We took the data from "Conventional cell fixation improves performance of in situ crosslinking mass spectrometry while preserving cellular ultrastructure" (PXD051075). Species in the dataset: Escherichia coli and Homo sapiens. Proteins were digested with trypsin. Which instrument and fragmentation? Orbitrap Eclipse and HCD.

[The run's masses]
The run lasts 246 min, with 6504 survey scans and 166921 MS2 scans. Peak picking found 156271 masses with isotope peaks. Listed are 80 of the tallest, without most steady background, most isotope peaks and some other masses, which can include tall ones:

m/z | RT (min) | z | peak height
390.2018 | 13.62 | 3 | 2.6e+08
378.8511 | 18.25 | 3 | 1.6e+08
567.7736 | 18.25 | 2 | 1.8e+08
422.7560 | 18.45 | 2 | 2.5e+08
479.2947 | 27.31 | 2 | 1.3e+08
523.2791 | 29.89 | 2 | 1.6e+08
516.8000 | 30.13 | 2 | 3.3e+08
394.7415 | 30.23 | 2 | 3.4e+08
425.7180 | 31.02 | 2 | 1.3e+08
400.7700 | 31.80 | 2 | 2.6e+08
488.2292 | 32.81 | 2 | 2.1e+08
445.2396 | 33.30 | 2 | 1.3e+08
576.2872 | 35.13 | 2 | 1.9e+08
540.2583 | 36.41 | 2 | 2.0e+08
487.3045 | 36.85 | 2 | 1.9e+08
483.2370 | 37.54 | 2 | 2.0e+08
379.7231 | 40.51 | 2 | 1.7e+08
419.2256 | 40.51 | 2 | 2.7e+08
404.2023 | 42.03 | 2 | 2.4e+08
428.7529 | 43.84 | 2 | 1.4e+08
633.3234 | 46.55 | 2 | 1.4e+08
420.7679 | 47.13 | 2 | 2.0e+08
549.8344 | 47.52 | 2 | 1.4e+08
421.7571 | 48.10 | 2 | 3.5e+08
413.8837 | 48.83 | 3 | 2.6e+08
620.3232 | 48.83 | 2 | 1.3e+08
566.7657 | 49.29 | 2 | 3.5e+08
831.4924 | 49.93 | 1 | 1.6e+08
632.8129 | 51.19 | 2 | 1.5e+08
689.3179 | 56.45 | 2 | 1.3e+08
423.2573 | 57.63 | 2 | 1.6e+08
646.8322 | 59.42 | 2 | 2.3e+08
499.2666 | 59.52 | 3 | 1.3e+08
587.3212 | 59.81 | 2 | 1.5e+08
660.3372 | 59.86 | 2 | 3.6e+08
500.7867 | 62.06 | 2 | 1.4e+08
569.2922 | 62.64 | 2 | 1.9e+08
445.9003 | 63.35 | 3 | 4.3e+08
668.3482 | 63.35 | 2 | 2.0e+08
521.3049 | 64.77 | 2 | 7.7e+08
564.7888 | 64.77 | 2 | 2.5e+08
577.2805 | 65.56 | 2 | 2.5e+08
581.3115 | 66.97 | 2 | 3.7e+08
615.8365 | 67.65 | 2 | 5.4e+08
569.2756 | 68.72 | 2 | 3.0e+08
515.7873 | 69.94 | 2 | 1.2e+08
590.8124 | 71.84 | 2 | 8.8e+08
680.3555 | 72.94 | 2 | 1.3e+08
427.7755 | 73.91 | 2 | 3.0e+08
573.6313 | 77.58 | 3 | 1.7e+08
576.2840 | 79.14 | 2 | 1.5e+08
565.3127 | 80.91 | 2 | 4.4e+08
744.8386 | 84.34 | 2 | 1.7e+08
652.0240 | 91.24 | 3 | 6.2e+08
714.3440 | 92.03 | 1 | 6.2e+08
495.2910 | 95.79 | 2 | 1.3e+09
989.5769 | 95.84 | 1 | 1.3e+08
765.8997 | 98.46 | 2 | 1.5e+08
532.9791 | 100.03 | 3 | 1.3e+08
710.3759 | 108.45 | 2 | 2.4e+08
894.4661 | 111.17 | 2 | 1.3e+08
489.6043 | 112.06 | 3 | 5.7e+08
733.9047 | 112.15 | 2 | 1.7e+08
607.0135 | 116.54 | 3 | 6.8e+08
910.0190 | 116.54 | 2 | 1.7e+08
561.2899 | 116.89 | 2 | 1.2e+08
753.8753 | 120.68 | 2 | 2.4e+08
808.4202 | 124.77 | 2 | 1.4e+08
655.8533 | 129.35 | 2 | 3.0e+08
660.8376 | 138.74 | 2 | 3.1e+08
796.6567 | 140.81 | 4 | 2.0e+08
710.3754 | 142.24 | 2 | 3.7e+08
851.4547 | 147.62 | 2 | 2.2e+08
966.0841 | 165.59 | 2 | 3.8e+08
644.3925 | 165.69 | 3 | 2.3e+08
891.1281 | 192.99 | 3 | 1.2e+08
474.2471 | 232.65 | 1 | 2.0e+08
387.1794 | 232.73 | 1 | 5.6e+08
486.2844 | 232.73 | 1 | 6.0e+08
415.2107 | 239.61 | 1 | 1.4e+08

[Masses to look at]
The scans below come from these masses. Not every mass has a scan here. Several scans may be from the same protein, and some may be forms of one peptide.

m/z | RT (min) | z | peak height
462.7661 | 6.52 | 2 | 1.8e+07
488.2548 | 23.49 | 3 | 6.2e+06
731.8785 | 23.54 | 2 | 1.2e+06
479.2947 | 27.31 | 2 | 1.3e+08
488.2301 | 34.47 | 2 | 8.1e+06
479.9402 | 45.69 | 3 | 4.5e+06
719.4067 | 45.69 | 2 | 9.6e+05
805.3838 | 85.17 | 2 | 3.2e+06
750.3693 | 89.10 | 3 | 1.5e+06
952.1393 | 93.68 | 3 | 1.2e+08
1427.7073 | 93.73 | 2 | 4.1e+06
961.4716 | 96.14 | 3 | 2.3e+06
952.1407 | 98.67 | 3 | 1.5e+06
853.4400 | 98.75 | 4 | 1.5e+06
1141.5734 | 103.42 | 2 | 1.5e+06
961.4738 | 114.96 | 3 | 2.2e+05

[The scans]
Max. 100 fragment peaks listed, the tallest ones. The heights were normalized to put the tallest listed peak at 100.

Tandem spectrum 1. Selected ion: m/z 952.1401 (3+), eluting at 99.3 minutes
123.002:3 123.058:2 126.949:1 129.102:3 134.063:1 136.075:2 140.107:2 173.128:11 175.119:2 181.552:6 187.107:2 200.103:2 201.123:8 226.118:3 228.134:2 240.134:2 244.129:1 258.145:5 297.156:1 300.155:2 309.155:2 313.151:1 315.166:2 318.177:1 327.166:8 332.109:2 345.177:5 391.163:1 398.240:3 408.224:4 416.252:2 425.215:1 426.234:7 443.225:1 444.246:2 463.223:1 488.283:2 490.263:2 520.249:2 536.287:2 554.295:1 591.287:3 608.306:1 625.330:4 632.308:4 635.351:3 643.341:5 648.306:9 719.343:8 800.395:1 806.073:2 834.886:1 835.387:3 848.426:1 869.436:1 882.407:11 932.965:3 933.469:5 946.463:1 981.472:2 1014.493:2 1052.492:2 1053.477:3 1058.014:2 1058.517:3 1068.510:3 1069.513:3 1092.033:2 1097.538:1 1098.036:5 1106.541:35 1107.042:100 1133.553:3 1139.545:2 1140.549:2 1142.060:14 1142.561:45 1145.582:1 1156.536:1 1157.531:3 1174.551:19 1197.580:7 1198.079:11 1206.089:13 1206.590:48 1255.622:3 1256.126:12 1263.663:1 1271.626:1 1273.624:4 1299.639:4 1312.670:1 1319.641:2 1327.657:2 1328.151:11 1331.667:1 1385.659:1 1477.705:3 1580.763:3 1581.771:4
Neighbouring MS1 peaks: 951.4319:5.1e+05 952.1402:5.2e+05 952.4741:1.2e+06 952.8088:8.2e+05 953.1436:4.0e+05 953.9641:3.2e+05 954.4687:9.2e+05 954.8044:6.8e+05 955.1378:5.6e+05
Peptide: SLGSVQAPSYGARPVSSAASVYAGAGGSGSR (confidence 0.99)
Fragment annotation: 136.08: immonium Y | 173.13: a2 | 175.12: y1 | 200.10: internal AGA | 201.12: b2 | 226.12: internal GSV-H2O | 240.13: b3-H2O | 244.13: internal GSV | 258.15: b3 | 297.16: internal QAP | 315.17: internal SVQ | 327.17: b4-H2O | 345.18: b4 | 416.25: a5 | 426.23: b5-H2O | 444.25: b5 | 463.22: y5 | 520.25: y6 | 554.30: b6-H2O | 591.29: y7 | 625.33: b7-H2O | 643.34: b7 | 648.31: y8 | 719.34: y9 | 882.41: y10 | 932.97: y21 2+ | 933.47: y21 2+ iso1 | 946.46: parent-NH3 3+ | 981.47: y11 | 1014.49: y22 2+ | 1058.01: y23 2+ | 1058.52: y23 2+ iso1 | 1068.51: y12 | 1069.51: y12 iso1 | 1097.54: y24-H2O 2+ | 1098.04: y24-NH3 2+ | 1106.54: y24 2+ | 1133.55: y25-NH3 2+ | 1139.55: y13 | 1140.55: y13 iso1 | 1142.06: y25 2+ | 1197.58: y26-NH3 2+ | 1198.08: y26-NH3 2+ iso1 | 1206.09: y26 2+ | 1255.62: y27 2+ | 1327.66: y29 2+ | 1580.76: y18 | 1581.77: y18 iso1

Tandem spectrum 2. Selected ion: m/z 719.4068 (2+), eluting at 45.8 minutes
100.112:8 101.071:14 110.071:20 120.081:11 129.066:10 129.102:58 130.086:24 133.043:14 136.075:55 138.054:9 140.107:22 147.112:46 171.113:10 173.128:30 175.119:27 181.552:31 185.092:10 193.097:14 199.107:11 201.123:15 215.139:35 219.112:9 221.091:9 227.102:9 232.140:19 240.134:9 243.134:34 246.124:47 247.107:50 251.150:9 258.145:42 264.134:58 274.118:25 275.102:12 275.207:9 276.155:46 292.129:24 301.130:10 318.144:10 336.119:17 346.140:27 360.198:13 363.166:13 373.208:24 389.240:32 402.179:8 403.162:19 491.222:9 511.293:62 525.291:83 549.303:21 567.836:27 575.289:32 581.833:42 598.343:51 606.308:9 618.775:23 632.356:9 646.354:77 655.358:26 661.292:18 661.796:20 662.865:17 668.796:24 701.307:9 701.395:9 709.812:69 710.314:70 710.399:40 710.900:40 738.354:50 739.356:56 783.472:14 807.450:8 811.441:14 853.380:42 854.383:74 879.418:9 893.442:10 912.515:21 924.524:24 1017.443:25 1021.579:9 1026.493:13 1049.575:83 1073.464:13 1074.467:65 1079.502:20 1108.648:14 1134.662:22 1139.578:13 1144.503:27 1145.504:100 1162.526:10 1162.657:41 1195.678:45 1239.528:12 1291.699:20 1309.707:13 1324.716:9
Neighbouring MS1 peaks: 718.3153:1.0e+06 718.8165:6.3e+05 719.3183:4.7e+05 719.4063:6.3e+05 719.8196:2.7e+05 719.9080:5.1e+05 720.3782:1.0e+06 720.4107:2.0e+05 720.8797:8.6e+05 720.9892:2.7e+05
Peptide: LESK[+56.0262]IREHLEK (confidence 0.90)
Fragment annotation: 110.07: immonium H | 129.10: y1-H2O | 130.09: y1-NH3 | 147.11: y1 | 215.14: a2 | 243.13: b2 | 258.15: y2-H2O | 276.16: y2 | 389.24: y3 | 525.29: b8 2+ | 581.83: b9 2+ | 598.34: y9 2+ | 646.35: b10 2+ | 662.87: y10 2+ | 710.40: parent-H2O 2+ | 710.90: parent-NH3 2+ | 783.47: b6 | 811.44: y6 | 912.52: b7 | 924.52: y7 | 1021.58: a8 | 1049.58: b8 | 1108.65: y8 | 1134.66: a9 | 1162.66: b9 | 1195.68: y9 | 1291.70: b10 | 1324.72: y10

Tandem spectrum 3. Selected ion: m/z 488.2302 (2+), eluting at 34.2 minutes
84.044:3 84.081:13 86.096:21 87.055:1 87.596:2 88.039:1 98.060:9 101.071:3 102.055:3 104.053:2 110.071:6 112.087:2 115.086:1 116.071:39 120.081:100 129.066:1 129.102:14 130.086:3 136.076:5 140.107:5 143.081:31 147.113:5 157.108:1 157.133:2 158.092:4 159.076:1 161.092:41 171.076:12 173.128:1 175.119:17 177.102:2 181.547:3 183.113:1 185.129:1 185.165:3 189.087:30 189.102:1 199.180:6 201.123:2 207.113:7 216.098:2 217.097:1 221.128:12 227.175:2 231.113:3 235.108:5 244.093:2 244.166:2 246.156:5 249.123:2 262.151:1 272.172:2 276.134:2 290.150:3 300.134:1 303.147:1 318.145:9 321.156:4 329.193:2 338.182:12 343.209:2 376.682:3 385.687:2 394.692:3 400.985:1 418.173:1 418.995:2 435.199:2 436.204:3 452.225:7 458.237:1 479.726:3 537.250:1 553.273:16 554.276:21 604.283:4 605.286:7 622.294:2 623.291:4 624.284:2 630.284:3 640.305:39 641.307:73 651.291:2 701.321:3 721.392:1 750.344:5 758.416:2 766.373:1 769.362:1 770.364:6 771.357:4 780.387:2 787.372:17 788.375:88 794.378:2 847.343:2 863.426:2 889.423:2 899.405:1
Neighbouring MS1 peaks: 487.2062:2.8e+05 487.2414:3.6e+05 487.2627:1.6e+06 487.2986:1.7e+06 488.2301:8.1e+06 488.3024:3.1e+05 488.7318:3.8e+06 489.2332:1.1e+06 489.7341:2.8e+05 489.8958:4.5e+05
Peptide: STFSTNYR (confidence 0.99)
Fragment annotation: 87.06: immonium N | 112.09: immonium R-NH3 | 120.08: immonium F | 136.08: immonium Y | 157.11: y1-H2O | 158.09: y1-NH3 | 161.09: a2 | 171.08: b2-H2O | 175.12: y1 | 189.09: b2 | 318.15: b3-H2O | 321.16: y2-NH3 | 338.18: y2 | 435.20: y3-NH3 | 436.20: y7-NH3 2+ | 452.23: y3 | 553.27: y4 | 622.29: y5-H2O | 640.31: y5 | 769.36: y6-H2O | 787.37: y6

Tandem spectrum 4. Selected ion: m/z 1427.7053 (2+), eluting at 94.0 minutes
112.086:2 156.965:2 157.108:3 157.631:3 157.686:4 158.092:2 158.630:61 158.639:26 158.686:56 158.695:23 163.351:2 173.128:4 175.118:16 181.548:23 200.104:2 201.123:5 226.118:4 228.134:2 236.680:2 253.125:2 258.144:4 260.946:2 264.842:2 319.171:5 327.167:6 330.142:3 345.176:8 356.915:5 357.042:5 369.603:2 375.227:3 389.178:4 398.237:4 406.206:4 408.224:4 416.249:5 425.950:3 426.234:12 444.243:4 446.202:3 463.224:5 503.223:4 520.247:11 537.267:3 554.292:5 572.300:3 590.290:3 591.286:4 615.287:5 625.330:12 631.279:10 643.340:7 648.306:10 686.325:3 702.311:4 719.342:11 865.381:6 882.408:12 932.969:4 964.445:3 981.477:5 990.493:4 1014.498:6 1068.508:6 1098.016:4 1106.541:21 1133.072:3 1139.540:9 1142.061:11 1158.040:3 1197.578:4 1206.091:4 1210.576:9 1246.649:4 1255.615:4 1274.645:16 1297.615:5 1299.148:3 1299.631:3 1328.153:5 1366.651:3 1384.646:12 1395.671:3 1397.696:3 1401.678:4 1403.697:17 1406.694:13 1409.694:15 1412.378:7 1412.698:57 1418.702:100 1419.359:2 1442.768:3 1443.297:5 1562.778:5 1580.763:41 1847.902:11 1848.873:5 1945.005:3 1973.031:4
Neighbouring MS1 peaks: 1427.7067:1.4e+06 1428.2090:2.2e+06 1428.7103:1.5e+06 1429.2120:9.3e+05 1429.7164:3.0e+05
Same neutral mass as scan 1, in a different charge state, but 5 min earlier. The peaks in common include that scan's y13, y18, y21 2+, y22 2+, y24 2+, y25 2+, y26 2+ and y27 2+.
Peptide: SLGSVQAPSYGARPVSSAASVYAGAGGSGSR (confidence 0.99)
Fragment annotation: 112.09: immonium R-NH3 | 157.11: y1-H2O | 158.09: y1-NH3 | 173.13: a2 | 175.12: y1 | 200.10: internal QA | 201.12: b2 | 228.13: internal VQ | 258.14: b3 | 319.17: y3 | 327.17: b4-H2O | 345.18: b4 | 389.18: y4-NH3 | 406.21: y4 | 416.25: a5 | 426.23: b5-H2O | 444.24: b5 | 446.20: y5-NH3 | 463.22: y5 | 503.22: y6-NH3 | 520.25: y6 | 554.29: b6-H2O | 572.30: b6 | 591.29: y7 | 625.33: b7-H2O | 631.28: y8-NH3 | 643.34: b7 | 648.31: y8 | 702.31: y9-NH3 | 719.34: y9 | 865.38: y10-NH3 | 882.41: y10 | 932.97: y21 2+ | 964.45: y11-NH3 | 981.48: y11 | 990.49: b10 | 1014.50: y22 2+ | 1068.51: y12 | 1098.02: y24-NH3 2+ | 1106.54: y24 2+ | 1139.54: y13 | 1142.06: y25 2+ | 1197.58: y26-NH3 2+ | 1206.09: y26 2+ | 1210.58: y14 | 1246.65: a13 | 1255.62: y27 2+ | 1274.65: b13 | 1297.62: y15 | 1299.15: y28 2+ | 1366.65: y16-H2O | 1384.65: y16 | 1418.70: parent-H2O 2+ | 1562.78: y18-H2O | 1580.76: y18 | 1847.90: y21-NH3 | 1945.01: a21 | 1973.03: b21

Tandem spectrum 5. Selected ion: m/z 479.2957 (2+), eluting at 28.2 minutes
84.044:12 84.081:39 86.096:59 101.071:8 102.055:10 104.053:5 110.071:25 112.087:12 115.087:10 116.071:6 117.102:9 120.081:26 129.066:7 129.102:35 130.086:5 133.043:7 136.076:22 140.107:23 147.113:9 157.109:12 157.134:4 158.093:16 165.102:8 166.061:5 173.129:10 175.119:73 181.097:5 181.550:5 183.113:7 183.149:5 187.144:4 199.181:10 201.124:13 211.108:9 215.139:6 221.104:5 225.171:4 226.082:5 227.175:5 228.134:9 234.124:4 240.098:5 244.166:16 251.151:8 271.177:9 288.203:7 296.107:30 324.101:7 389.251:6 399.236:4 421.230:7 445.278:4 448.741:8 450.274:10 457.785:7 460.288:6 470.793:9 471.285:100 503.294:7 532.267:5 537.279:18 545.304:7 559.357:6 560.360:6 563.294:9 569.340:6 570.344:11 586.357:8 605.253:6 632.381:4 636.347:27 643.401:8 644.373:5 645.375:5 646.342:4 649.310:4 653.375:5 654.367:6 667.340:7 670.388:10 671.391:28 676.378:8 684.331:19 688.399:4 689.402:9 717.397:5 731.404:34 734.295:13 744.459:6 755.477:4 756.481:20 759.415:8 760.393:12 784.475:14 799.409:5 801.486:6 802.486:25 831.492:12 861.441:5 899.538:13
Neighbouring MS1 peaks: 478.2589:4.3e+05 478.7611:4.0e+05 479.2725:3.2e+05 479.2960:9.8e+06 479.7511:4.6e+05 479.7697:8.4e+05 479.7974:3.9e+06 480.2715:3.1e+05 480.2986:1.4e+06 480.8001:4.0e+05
Peptide: RLESK[+56.0262]IR (confidence 0.75); none of these (confidence 0.25)
Fragment annotation: 84.04: immonium E-H2O | 86.10: immonium L/I | 102.06: immonium E | 112.09: immonium R-NH3 | 157.11: y1-H2O | 158.09: y1-NH3 | 175.12: y1 | 271.18: y2-NH3 | 288.20: y2 | 399.24: b3 | 559.36: y4 | 670.39: b5 | 688.40: y5 | 801.49: y6

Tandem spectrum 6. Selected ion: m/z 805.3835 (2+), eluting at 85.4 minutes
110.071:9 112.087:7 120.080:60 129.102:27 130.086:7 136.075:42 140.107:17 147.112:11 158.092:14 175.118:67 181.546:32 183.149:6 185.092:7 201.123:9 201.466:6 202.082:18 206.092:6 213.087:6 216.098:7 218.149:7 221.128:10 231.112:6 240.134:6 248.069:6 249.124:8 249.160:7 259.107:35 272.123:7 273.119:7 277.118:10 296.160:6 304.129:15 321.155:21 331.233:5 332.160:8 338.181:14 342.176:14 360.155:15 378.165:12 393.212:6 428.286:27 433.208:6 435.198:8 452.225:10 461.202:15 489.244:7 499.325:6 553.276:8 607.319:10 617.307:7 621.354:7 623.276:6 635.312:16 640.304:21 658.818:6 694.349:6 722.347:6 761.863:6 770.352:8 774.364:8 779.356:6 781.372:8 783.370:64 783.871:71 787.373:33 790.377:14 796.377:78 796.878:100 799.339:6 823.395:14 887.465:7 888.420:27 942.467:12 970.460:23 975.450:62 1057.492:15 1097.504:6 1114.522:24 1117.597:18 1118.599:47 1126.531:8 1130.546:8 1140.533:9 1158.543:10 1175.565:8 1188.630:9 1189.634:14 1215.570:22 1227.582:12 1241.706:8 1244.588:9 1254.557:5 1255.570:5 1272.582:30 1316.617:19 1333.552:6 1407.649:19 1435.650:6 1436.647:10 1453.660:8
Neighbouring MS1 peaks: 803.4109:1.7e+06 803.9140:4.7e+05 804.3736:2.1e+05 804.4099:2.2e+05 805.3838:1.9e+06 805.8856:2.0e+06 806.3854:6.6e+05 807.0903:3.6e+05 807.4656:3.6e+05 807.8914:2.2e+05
Relative to scan 3, the neutral mass is about 634.31 Da heavier. The peaks in common include that scan's y1, y2, y3, y4, y5 and y6. Moved by the same mass: that scan's b2 to 823.40 (b7 here).
Peptide: [+42.0106]-SFTTRSTFSTNYR (confidence 0.99)
Fragment annotation: 112.09: immonium R-NH3 | 120.08: immonium F | 136.08: immonium Y | 158.09: y1-NH3 | 175.12: y1 | 216.10: internal TN | 249.12: a2 | 259.11: b2-H2O | 277.12: b2 | 321.16: y2-NH3 | 338.18: y2 | 360.16: b3-H2O | 378.17: b3 | 435.20: y3-NH3 | 452.23: y3 | 461.20: b4-H2O | 553.28: y4 | 607.32: a5 | 617.31: b5-H2O | 623.28: y5-NH3 | 635.31: b5 | 640.30: y5 | 658.82: y11-NH3 2+ | 694.35: a6 | 722.35: b6 | 770.35: y6-NH3 | 787.37: y6 | 796.38: parent-H2O 2+ | 796.88: parent-H2O 2+ iso1 | 823.40: b7 | 888.42: y7 | 942.47: a8 | 970.46: b8 | 975.45: y8 | 1057.49: b9 | 1114.52: y9-NH3 | 1130.55: a10 | 1140.53: b10-H2O | 1158.54: b10 | 1215.57: y10-NH3 | 1244.59: a11 | 1272.58: b11 | 1316.62: y11-NH3 | 1407.65: a12 | 1435.65: b12

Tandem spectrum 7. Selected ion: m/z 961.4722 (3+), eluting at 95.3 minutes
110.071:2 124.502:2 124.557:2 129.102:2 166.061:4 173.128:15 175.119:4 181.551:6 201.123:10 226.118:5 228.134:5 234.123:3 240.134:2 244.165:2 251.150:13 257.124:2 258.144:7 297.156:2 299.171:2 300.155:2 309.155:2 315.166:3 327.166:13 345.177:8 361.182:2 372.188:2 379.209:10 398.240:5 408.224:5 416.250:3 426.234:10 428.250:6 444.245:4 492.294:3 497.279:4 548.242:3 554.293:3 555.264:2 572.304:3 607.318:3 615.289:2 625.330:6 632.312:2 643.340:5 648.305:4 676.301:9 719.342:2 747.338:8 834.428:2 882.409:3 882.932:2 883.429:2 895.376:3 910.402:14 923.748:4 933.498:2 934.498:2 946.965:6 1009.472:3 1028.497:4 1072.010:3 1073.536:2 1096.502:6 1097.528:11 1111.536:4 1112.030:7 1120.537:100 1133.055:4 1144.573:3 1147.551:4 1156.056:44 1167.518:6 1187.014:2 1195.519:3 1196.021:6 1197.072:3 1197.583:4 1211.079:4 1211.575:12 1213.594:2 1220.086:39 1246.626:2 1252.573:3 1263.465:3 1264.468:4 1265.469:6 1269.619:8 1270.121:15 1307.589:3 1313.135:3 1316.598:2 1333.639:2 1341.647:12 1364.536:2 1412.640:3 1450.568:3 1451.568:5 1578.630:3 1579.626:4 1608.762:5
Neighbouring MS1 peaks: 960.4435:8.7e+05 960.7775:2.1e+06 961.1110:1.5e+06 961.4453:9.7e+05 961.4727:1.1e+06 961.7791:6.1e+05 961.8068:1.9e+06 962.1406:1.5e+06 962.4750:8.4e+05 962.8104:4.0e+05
Peptide: SLGSVQAPSYGARPVSSAASVYAGAGGS[+27.9949]GSR (confidence 0.45); SLGSVQAPSYGARPVSSAASVYAGAGGSGS[+27.9949]R (confidence 0.45); none of these (confidence 0.10)
Fragment annotation (best match): 173.13: a2 | 175.12: y1 | 201.12: b2 | 228.13: internal VQ | 240.13: b3-H2O | 257.12: internal AGAG | 258.14: b3 | 297.16: internal QAP | 299.17: internal VQA | 315.17: internal SVQ | 327.17: b4-H2O | 345.18: b4 | 372.19: internal GSVQ | 416.25: a5 | 426.23: b5-H2O | 444.25: b5 | 548.24: y6 | 554.29: b6-H2O | 572.30: b6 | 625.33: b7-H2O | 632.31: internal PSYGAR | 643.34: b7 | 676.30: y8 | 747.34: y9 | 882.93: y19 2+ | 883.43: y19 2+ iso1 | 910.40: y10 | 946.97: y21 2+ | 1009.47: y11 | 1028.50: y22 2+ | 1072.01: y23 2+ | 1096.50: y12 | 1111.54: y24-H2O 2+ | 1112.03: y24-NH3 2+ | 1120.54: y24 2+ | 1147.55: y25-NH3 2+ | 1156.06: y25 2+ | 1211.08: y26-H2O 2+ | 1211.58: y26-NH3 2+ | 1220.09: y26 2+ | 1269.62: y27 2+ | 1270.12: y27 2+ iso1 | 1307.59: y15-H2O | 1313.14: y28 2+ | 1341.65: y29 2+ | 1412.64: y16 | 1608.76: y18

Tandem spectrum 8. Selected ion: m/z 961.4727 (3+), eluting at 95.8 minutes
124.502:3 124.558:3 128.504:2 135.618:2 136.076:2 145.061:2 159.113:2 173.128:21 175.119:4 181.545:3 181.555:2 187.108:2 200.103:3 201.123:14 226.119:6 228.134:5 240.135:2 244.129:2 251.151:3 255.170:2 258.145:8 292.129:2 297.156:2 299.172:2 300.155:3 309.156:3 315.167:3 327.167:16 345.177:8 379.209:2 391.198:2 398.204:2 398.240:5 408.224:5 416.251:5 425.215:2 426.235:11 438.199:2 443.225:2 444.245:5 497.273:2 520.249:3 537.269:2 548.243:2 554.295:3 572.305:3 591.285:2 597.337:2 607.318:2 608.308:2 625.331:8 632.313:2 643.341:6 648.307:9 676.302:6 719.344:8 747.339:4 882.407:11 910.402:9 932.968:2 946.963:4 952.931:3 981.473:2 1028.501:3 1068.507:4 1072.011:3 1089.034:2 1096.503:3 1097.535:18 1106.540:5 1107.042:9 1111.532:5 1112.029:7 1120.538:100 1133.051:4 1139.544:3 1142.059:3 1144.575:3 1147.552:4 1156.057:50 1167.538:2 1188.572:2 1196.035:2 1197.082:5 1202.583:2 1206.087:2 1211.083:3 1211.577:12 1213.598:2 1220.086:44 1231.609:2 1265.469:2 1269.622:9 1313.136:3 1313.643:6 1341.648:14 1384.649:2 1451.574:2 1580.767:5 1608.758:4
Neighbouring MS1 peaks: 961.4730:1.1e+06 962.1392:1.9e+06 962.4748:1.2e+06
Peptide: SLGSVQAPSYGARPVS[+27.9949]SAASVYAGAGGSGSR (confidence 0.20); SLGSVQAPSYGARPVSS[+27.9949]AASVYAGAGGSGSR (confidence 0.20); SLGSVQAPS[+27.9949]YGARPVSSAASVYAGAGGSGSR (confidence 0.15); SLGSVQAPSYGARPVSSAAS[+27.9949]VYAGAGGSGSR (confidence 0.10); none of these (confidence 0.35)
Fragment annotation (best match): 136.08: immonium Y | 145.06: internal GS | 159.11: internal SV-CO | 173.13: a2 | 175.12: y1 | 187.11: internal SV | 200.10: internal QA | 201.12: b2 | 226.12: internal GSV-H2O | 228.13: internal VQ | 240.14: b3-H2O | 244.13: internal GSV | 258.15: b3 | 292.13: internal YGA | 297.16: internal QAP | 299.17: internal VQA | 315.17: internal SVQ | 327.17: b4-H2O | 345.18: b4 | 391.20: internal VYAG | 416.25: a5 | 426.24: b5-H2O | 444.25: b5 | 520.25: y6 | 554.30: b6-H2O | 572.31: b6 | 591.29: y7 | 625.33: b7-H2O | 632.31: internal PSYGAR | 643.34: b7 | 648.31: y8 | 719.34: y9 | 882.41: y10 | 946.96: y21 2+ | 981.47: y11 | 1028.50: y22 2+ | 1068.51: y12 | 1072.01: y23 2+ | 1111.53: y24-H2O 2+ | 1112.03: y24-NH3 2+ | 1120.54: y24 2+ | 1139.54: y13 | 1147.55: y25-NH3 2+ | 1156.06: y25 2+ | 1211.08: y26-H2O 2+ | 1211.58: y26-NH3 2+ | 1220.09: y26 2+ | 1269.62: y27 2+ | 1313.14: y28 2+ | 1313.64: y28 2+ iso1 | 1341.65: y29 2+ | 1608.76: y18

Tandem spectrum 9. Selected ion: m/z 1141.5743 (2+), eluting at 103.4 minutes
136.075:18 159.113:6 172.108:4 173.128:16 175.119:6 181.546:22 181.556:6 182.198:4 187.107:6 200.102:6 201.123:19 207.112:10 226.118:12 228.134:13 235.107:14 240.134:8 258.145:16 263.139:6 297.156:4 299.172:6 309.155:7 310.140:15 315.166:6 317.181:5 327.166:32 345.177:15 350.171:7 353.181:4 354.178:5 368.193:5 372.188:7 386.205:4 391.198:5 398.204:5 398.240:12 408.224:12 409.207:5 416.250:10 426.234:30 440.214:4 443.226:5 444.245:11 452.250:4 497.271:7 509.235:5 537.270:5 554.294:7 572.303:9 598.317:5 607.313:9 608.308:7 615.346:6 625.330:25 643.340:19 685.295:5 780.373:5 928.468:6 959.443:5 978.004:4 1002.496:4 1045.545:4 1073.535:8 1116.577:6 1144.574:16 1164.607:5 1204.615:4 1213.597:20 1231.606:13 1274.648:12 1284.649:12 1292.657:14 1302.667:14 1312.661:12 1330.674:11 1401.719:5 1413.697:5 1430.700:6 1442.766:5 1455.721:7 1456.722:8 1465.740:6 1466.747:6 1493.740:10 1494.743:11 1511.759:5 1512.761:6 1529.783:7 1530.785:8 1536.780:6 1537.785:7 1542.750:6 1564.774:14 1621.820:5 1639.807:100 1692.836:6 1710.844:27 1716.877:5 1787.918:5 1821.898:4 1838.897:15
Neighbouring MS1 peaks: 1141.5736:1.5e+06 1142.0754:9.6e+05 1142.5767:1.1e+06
Compared with scan 4, the neutral mass is about 572.26 Da lighter. Shared peaks include that scan's b2, b3, b4, b5, b6, b7 and b13. Moved by the same mass: that scan's y10 to 310.14 (y3 here), y11 to 409.21 (y4 here).
Peptide: SLGSVQAPSYGARPVSSAASVYAG (confidence 0.99)
Fragment annotation: 136.08: immonium Y | 159.11: internal SV-CO | 172.11: internal QA-CO | 173.13: a2 | 187.11: internal SV | 200.10: internal QA | 201.12: b2 | 207.11: internal YA-CO | 228.13: internal VQ | 235.11: internal YA | 240.13: b3-H2O | 258.15: b3 | 263.14: internal VY | 297.16: internal QAP | 299.17: internal VQA | 310.14: y3 | 315.17: internal SVQ | 317.18: a4 | 327.17: b4-H2O | 345.18: b4 | 350.17: internal SVY | 372.19: internal GSVQ | 386.21: internal SVQA | 391.20: y4-H2O | 409.21: y4 | 416.25: a5 | 426.23: b5-H2O | 444.25: b5 | 554.29: b6-H2O | 572.30: b6 | 615.35: a7 | 625.33: b7-H2O | 643.34: b7 | 928.47: b20-H2O 2+ | 978.00: b21-H2O 2+ | 1164.61: y12 | 1274.65: b13 | 1292.66: y14 | 1455.72: y15 | 1456.72: y15 iso1 | 1542.75: y16 | 1639.81: y17 | 1692.84: y18-H2O | 1710.84: y18 | 1838.90: y19

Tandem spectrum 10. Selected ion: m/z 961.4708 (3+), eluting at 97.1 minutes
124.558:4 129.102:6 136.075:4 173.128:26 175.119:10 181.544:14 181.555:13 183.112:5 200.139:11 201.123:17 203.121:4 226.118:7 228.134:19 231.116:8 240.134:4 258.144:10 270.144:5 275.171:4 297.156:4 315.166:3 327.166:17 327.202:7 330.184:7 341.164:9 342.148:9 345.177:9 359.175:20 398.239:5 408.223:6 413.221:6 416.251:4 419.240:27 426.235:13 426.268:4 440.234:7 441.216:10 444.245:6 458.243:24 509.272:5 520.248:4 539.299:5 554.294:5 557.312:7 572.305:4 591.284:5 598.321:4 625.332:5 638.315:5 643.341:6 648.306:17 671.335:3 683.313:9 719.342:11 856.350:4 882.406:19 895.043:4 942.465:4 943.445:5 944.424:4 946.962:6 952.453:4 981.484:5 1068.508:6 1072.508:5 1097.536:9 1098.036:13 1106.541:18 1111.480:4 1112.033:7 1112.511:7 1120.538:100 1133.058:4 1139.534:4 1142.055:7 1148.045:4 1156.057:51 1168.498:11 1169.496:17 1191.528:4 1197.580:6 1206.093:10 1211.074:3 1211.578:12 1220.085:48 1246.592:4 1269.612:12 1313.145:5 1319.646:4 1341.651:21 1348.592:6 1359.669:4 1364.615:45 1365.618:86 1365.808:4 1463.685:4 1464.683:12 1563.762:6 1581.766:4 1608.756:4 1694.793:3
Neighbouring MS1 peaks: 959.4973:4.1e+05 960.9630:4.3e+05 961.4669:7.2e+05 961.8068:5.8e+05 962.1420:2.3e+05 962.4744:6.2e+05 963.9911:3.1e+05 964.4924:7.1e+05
Peptide: SLGSVQAPSYGARPVS[+27.9949]SAASVYAGAGGSGSR (confidence 0.40); SLGSVQAPSYGARPVSS[+27.9949]AASVYAGAGGSGSR (confidence 0.40); none of these (confidence 0.20)
Fragment annotation (best match): 136.08: immonium Y | 173.13: a2 | 175.12: y1 | 183.11: b2-H2O | 200.14: internal VQ-CO | 201.12: b2 | 228.13: internal VQ | 240.13: b3-H2O | 258.14: b3 | 297.16: internal QAP | 315.17: internal SVQ | 327.17: b4-H2O | 345.18: b4 | 416.25: a5 | 426.24: b5-H2O | 444.25: b5 | 520.25: y6 | 554.29: b6-H2O | 572.31: b6 | 591.28: y7 | 625.33: b7-H2O | 643.34: b7 | 648.31: y8 | 719.34: y9 | 882.41: y10 | 942.47: b20-H2O 2+ | 946.96: y21 2+ | 981.48: y11 | 1068.51: y12 | 1112.03: y24-NH3 2+ | 1120.54: y24 2+ | 1139.53: y13 | 1156.06: y25 2+ | 1211.07: y26-H2O 2+ | 1211.58: y26-NH3 2+ | 1220.09: y26 2+ | 1269.61: y27 2+ | 1313.15: y28 2+ | 1341.65: y29 2+ | 1608.76: y18

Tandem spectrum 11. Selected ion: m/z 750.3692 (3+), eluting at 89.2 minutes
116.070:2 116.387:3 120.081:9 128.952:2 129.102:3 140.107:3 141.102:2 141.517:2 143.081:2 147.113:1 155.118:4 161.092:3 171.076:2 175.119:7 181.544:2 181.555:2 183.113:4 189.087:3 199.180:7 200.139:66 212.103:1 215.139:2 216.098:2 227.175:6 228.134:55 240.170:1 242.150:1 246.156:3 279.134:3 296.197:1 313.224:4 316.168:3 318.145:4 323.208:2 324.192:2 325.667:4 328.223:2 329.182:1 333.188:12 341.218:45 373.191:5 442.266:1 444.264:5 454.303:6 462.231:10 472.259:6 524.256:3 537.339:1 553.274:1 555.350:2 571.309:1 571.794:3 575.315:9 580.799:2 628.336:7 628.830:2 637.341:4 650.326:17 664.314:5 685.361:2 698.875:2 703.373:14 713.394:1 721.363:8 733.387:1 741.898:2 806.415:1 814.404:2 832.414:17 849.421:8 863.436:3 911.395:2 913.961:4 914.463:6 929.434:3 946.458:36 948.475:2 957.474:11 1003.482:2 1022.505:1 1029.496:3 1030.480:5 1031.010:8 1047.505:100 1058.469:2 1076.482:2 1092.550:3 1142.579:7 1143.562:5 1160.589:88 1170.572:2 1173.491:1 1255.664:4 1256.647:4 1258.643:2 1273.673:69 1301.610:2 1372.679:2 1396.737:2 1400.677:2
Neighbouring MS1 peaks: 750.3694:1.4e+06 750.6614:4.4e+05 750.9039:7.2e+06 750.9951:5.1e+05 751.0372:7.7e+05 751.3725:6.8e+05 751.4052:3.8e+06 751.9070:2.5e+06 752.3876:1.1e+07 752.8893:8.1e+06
Peptide: STFSTNYRSLGSVQAPSYGAR (confidence 0.90)
Fragment annotation: 120.08: immonium F | 161.09: a2 | 171.08: b2-H2O | 175.12: y1 | 189.09: b2 | 246.16: y2 | 318.15: b3-H2O | 325.67: y6 2+ | 553.27: y5 | 650.33: y6 | 721.36: y7 | 806.42: y15 2+ | 849.42: y8 | 863.44: y16 2+ | 913.96: y17 2+ | 914.46: y17 2+ iso1 | 957.47: y18 2+ | 1022.51: y19-NH3 2+ | 1031.01: y19 2+ | 1092.55: y11 | 1301.61: b12 | 1372.68: a13 | 1400.68: b13

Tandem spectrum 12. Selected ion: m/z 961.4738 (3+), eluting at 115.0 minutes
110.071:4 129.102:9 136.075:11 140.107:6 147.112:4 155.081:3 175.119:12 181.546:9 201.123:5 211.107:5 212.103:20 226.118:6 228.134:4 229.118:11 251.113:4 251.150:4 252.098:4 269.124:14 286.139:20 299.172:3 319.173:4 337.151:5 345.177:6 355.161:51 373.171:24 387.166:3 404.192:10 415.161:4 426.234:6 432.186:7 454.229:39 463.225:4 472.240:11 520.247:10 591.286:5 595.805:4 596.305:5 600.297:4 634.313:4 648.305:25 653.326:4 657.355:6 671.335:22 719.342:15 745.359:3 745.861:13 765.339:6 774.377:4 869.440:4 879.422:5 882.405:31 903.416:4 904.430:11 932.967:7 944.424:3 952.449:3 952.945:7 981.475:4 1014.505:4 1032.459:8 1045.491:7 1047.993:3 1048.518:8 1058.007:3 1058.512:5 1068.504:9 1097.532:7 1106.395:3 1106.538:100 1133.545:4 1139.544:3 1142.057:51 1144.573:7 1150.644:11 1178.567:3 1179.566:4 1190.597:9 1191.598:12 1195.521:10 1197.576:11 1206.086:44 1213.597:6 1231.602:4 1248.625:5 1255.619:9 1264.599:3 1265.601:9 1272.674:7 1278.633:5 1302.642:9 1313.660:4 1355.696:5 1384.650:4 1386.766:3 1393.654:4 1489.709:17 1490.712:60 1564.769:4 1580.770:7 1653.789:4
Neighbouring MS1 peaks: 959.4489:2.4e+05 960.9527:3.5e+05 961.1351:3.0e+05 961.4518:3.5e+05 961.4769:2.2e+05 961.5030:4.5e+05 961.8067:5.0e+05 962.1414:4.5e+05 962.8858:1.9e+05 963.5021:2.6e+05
Against scan 1, the neutral mass is about 28.00 Da heavier. The peaks in common include that scan's y18, y21 2+, y22 2+, y23 2+, y24 2+, y25 2+, y26 2+ and y27 2+. Moved by the same mass: scan 1's b2 to 229.12, b3 to 286.14, b4 to 373.17, b5 to 472.24, b7 to 671.34.
Peptide: [+27.9949]-SLGSVQAPSYGARPVSSAASVYAGAGGSGSR (confidence 0.90)
Fragment annotation: 136.08: immonium Y | 175.12: y1 | 201.12: a2 | 211.11: b2-H2O | 228.13: internal VQ | 229.12: b2 | 286.14: b3 | 299.17: internal VQA | 319.17: y3 | 345.18: a4 | 355.16: b4-H2O | 373.17: b4 | 454.23: b5-H2O | 463.23: y5 | 472.24: b5 | 520.25: y6 | 591.29: y7 | 600.30: b6 | 648.31: y8 | 653.33: b7-H2O | 671.34: b7 | 719.34: y9 | 882.41: y10 | 932.97: y21 2+ | 981.48: y11 | 1014.51: y22 2+ | 1058.01: y23 2+ | 1058.51: y23 2+ iso1 | 1068.50: y12 | 1097.53: y24-H2O 2+ | 1106.54: y24 2+ | 1133.55: y25-NH3 2+ | 1139.54: y13 | 1142.06: y25 2+ | 1197.58: y26-NH3 2+ | 1206.09: y26 2+ | 1255.62: y27 2+ | 1302.64: b13 | 1384.65: y16 | 1580.77: y18

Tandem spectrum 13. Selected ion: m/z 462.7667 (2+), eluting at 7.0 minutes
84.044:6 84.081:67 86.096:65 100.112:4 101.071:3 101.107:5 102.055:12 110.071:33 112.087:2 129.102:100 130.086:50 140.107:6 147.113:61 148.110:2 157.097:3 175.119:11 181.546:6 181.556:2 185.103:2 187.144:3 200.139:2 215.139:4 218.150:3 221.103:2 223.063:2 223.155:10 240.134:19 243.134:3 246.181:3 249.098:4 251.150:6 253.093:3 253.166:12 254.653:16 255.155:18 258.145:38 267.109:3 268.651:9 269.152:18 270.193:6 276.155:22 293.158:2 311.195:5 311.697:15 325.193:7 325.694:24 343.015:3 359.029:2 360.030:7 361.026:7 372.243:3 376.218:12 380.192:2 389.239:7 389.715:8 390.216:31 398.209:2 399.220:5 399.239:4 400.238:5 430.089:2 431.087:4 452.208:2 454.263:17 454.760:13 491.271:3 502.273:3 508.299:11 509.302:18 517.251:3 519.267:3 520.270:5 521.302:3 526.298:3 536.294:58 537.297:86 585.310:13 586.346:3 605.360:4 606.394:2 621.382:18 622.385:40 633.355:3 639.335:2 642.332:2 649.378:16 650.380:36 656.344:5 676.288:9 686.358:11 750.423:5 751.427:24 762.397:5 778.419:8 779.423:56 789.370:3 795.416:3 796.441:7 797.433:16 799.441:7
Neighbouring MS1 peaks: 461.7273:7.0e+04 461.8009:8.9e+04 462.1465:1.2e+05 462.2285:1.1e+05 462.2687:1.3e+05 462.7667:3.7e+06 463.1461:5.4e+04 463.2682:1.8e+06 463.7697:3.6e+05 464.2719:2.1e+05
Compared with scan 2, this peptide measures about 513.28 Da lighter. The peaks in common include scan 2's y1, y2 and y3. Shifted by that mass, divided by the ion's charge: that scan's b6 to 270.19 (b2 here), b7 to 399.24 (b3 here), b8 to 536.29 (b4 here), b8 2+ to 268.65 (b4 2+ here), b9 to 649.38 (b5 here).
Peptide: IREHLEK (confidence 0.80); LREHIEK (confidence 0.10)
Fragment annotation (best match): 84.04: immonium E-H2O | 84.08: immonium K-NH3 | 86.10: immonium L/I | 101.11: immonium K | 102.06: immonium E | 110.07: immonium H | 112.09: immonium R-NH3 | 129.10: y1-H2O | 130.09: y1-NH3 | 147.11: y1 | 253.17: b2-NH3 | 258.15: y2-H2O | 268.65: b4 2+ | 270.19: b2 | 276.16: y2 | 325.19: b5 2+ | 380.19: internal EHL | 389.24: y3 | 389.72: b6 2+ | 399.24: b3 | 508.30: a4 | 519.27: b4-NH3 | 526.30: y4 | 536.29: b4 | 621.38: a5 | 649.38: b5 | 750.42: a6 | 778.42: b6

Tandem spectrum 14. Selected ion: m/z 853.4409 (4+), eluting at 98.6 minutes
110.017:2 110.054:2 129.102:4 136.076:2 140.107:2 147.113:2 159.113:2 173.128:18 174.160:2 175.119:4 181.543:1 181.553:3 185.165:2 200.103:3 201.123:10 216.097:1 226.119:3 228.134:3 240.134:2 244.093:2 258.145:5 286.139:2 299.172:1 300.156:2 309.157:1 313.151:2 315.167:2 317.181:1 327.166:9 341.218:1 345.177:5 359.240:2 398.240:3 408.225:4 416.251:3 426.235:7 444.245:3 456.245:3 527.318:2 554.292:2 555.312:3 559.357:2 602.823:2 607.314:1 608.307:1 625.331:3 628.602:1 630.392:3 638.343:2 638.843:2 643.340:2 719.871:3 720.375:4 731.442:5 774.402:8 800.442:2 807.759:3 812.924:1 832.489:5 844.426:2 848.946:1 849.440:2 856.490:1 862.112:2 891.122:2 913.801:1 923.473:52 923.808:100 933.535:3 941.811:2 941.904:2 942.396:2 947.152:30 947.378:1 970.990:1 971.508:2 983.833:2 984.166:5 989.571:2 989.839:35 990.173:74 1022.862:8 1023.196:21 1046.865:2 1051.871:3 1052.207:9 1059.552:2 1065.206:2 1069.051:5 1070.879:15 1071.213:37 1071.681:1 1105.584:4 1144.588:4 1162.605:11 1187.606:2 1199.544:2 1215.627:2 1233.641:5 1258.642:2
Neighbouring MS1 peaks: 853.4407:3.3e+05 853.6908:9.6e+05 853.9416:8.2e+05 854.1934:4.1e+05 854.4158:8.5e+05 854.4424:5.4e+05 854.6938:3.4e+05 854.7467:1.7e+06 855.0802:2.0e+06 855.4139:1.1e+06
Peptide: SLGSVQAPSYGARPVSSAASVYAGAGGSGSR[+14.0157]ISVSR (confidence 0.35); none of these (confidence 0.65)
Fragment annotation: 136.08: immonium Y | 173.13: a2 | 175.12: y1 | 200.10: internal AGA | 201.12: b2 | 240.13: b3-H2O | 258.15: b3 | 299.17: internal VQA | 315.17: internal SVQ | 317.18: a4 | 327.17: b4-H2O | 345.18: b4 | 416.25: a5 | 426.24: b5-H2O | 444.25: b5 | 554.29: b6-H2O | 602.82: y13 2+ | 625.33: b7-H2O | 638.34: y14 2+ | 638.84: y14 2+ iso1 | 643.34: b7 | 719.87: y15 2+ | 720.38: y15 2+ iso1 | 807.76: y26 3+ | 812.92: y17 2+ | 849.44: b18-H2O 2+ | 862.11: y27 3+ | 891.12: y28 3+ | 923.47: y29 3+ | 923.81: y29 3+ iso1 | 947.15: y30 3+ | 970.99: y21 2+ | 989.84: y31 3+ | 990.17: y31 3+ iso1 | 1022.86: y32 3+ | 1023.20: y32 3+ iso1 | 1051.87: y33 3+ | 1052.21: y33 3+ iso1 | 1059.55: y11-NH3 | 1069.05: y23 2+ | 1070.88: y34 3+ | 1071.21: y34 3+ iso1 | 1187.61: y13-NH3 | 1258.64: y14-NH3

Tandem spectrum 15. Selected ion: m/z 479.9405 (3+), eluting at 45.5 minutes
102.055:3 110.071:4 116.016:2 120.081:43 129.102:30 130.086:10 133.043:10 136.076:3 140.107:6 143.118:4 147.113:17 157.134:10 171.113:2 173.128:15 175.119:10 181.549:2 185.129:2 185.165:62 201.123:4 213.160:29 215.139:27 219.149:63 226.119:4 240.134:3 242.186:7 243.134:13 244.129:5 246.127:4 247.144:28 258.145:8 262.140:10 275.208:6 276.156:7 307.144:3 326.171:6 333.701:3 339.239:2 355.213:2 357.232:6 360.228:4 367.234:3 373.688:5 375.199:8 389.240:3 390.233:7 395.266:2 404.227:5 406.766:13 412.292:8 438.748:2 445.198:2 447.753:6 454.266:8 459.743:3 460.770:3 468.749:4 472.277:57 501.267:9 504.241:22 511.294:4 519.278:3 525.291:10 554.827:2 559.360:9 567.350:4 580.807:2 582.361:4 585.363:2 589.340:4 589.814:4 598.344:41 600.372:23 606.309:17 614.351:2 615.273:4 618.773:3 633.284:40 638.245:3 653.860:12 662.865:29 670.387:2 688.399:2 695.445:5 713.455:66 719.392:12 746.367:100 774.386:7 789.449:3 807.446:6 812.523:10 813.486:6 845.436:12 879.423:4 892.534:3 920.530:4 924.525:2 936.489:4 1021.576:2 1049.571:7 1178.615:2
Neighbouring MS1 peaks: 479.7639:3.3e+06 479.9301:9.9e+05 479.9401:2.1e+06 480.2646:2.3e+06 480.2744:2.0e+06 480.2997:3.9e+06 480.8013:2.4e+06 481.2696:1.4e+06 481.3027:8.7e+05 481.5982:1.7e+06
Same neutral mass as scan 2, in a different charge state and at about the same time. Recurring here: that scan's b8, b8 2+, y1, y2, y3, y7, y9 2+ and y10 2+.
Peptide: LESK[+56.0262]IREHLEK (confidence 0.85); none of these (confidence 0.15)
Fragment annotation: 102.06: immonium E | 110.07: immonium H | 129.10: y1-H2O | 130.09: y1-NH3 | 147.11: y1 | 215.14: a2 | 243.13: b2 | 258.15: y2-H2O | 276.16: y2 | 389.24: y3 | 447.75: b7-H2O 2+ | 525.29: b8 2+ | 554.83: y8 2+ | 589.34: y9-H2O 2+ | 598.34: y9 2+ | 653.86: y10-H2O 2+ | 662.87: y10 2+ | 924.53: y7 | 1021.58: a8 | 1049.57: b8

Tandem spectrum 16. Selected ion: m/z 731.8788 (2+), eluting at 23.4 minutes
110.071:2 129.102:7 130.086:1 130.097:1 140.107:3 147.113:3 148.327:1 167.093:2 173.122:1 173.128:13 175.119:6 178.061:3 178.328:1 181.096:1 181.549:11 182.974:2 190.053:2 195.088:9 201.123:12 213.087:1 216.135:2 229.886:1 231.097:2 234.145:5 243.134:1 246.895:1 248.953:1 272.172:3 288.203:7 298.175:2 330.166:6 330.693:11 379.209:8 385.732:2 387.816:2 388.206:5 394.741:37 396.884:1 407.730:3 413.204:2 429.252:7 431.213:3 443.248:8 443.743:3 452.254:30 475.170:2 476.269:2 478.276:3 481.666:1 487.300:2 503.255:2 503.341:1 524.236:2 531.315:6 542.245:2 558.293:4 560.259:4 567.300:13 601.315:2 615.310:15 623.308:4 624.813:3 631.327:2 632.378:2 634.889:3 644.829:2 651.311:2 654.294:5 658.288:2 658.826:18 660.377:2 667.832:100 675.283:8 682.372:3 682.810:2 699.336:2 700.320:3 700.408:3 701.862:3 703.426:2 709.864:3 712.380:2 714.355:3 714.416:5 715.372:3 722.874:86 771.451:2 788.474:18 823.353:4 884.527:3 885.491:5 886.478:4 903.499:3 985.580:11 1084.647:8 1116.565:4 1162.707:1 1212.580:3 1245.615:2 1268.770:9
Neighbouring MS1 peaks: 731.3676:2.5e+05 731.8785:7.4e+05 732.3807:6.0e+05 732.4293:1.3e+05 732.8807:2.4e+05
Peptide: SLETEN[+0.9840]RRLESK (confidence 0.99)
Fragment annotation: 129.10: y1-H2O | 130.09: y1-NH3 | 147.11: y1 | 173.13: a2 | 201.12: b2 | 213.09: internal ET-H2O | 216.14: y2-H2O | 231.10: internal ET | 234.15: y2 | 243.13: internal LE | 330.17: b3 | 385.73: y6-H2O 2+ | 394.74: y6 2+ | 413.20: b4-H2O | 431.21: b4 | 443.25: y7-H2O 2+ | 443.74: y7-NH3 2+ | 452.25: y7 2+ | 475.17: internal ETEN[+0.9840] | 476.27: y4 | 542.25: b5-H2O | 558.29: y9-H2O 2+ | 560.26: b5 | 567.30: y9 2+ | 615.31: b10 2+ | 623.31: y10-NH3 2+ | 632.38: y5 | 658.83: b11 2+ | 675.28: b6 | 722.87: parent-H2O 2+ | 771.45: y6-NH3 | 788.47: y6 | 885.49: y7-H2O | 886.48: y7-NH3 | 903.50: y7 | 1116.57: y9-NH3 | 1212.58: b10-NH3 | 1245.62: y10-NH3

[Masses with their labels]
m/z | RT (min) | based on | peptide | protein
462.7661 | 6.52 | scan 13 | IREHLEK (I or L uncertain) | KRT18 (or a close relative)
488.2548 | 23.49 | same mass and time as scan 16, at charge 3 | SLETEN[+0.9840]RRLESK | KRT18 (or a close relative)
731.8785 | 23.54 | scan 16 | SLETEN[+0.9840]RRLESK | KRT18 (or a close relative)
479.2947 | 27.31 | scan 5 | RLESK[+56.0262]IR (uncertain) | KRT18 (or a close relative), if the peptide is right
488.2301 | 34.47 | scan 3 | STFSTNYR | KRT18 (or a close relative)
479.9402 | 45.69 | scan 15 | LESK[+56.0262]IREHLEK | KRT18 (or a close relative)
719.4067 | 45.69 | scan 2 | LESK[+56.0262]IREHLEK | KRT18 (or a close relative)
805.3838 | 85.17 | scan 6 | [+42.0106]-SFTTRSTFSTNYR | KRT18 (or a close relative)
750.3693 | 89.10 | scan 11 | STFSTNYRSLGSVQAPSYGAR | KRT18 (or a close relative)
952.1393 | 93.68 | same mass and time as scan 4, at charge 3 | SLGSVQAPSYGARPVSSAASVYAGAGGSGSR | KRT18 (or a close relative)
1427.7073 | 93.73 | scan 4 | SLGSVQAPSYGARPVSSAASVYAGAGGSGSR | KRT18 (or a close relative)
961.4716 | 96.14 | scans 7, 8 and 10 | SLGSVQAPSYGARPVSSAASVYAGAGGS[+27.9949]GSR (site uncertain) | KRT18 (or a close relative)
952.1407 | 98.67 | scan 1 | SLGSVQAPSYGARPVSSAASVYAGAGGSGSR | KRT18 (or a close relative)
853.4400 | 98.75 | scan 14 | SLGSVQAPSYGARPVSSAASVYAGAGGSGSR[+14.0157]ISVSR (only a guess) | KRT18 (or a close relative), if the peptide is right
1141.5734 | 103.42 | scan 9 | SLGSVQAPSYGARPVSSAASVYAG | KRT18 (or a close relative)
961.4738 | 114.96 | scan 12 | [+27.9949]-SLGSVQAPSYGARPVSSAASVYAGAGGSGSR | KRT18 (or a close relative)

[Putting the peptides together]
- Scans 1, 2, 3, 4, 6, 7, 9, 10, 11, 12, 13, 15 and 16: 8 peptides of Keratin, type I cytoskeletal 18 (KRT18, P05783). These scans cover residues 2-45 and 100-118 of its 430 residues. 1 of the peptides could also come from a close relative. Scans 5, 8 and 14 may belong here too.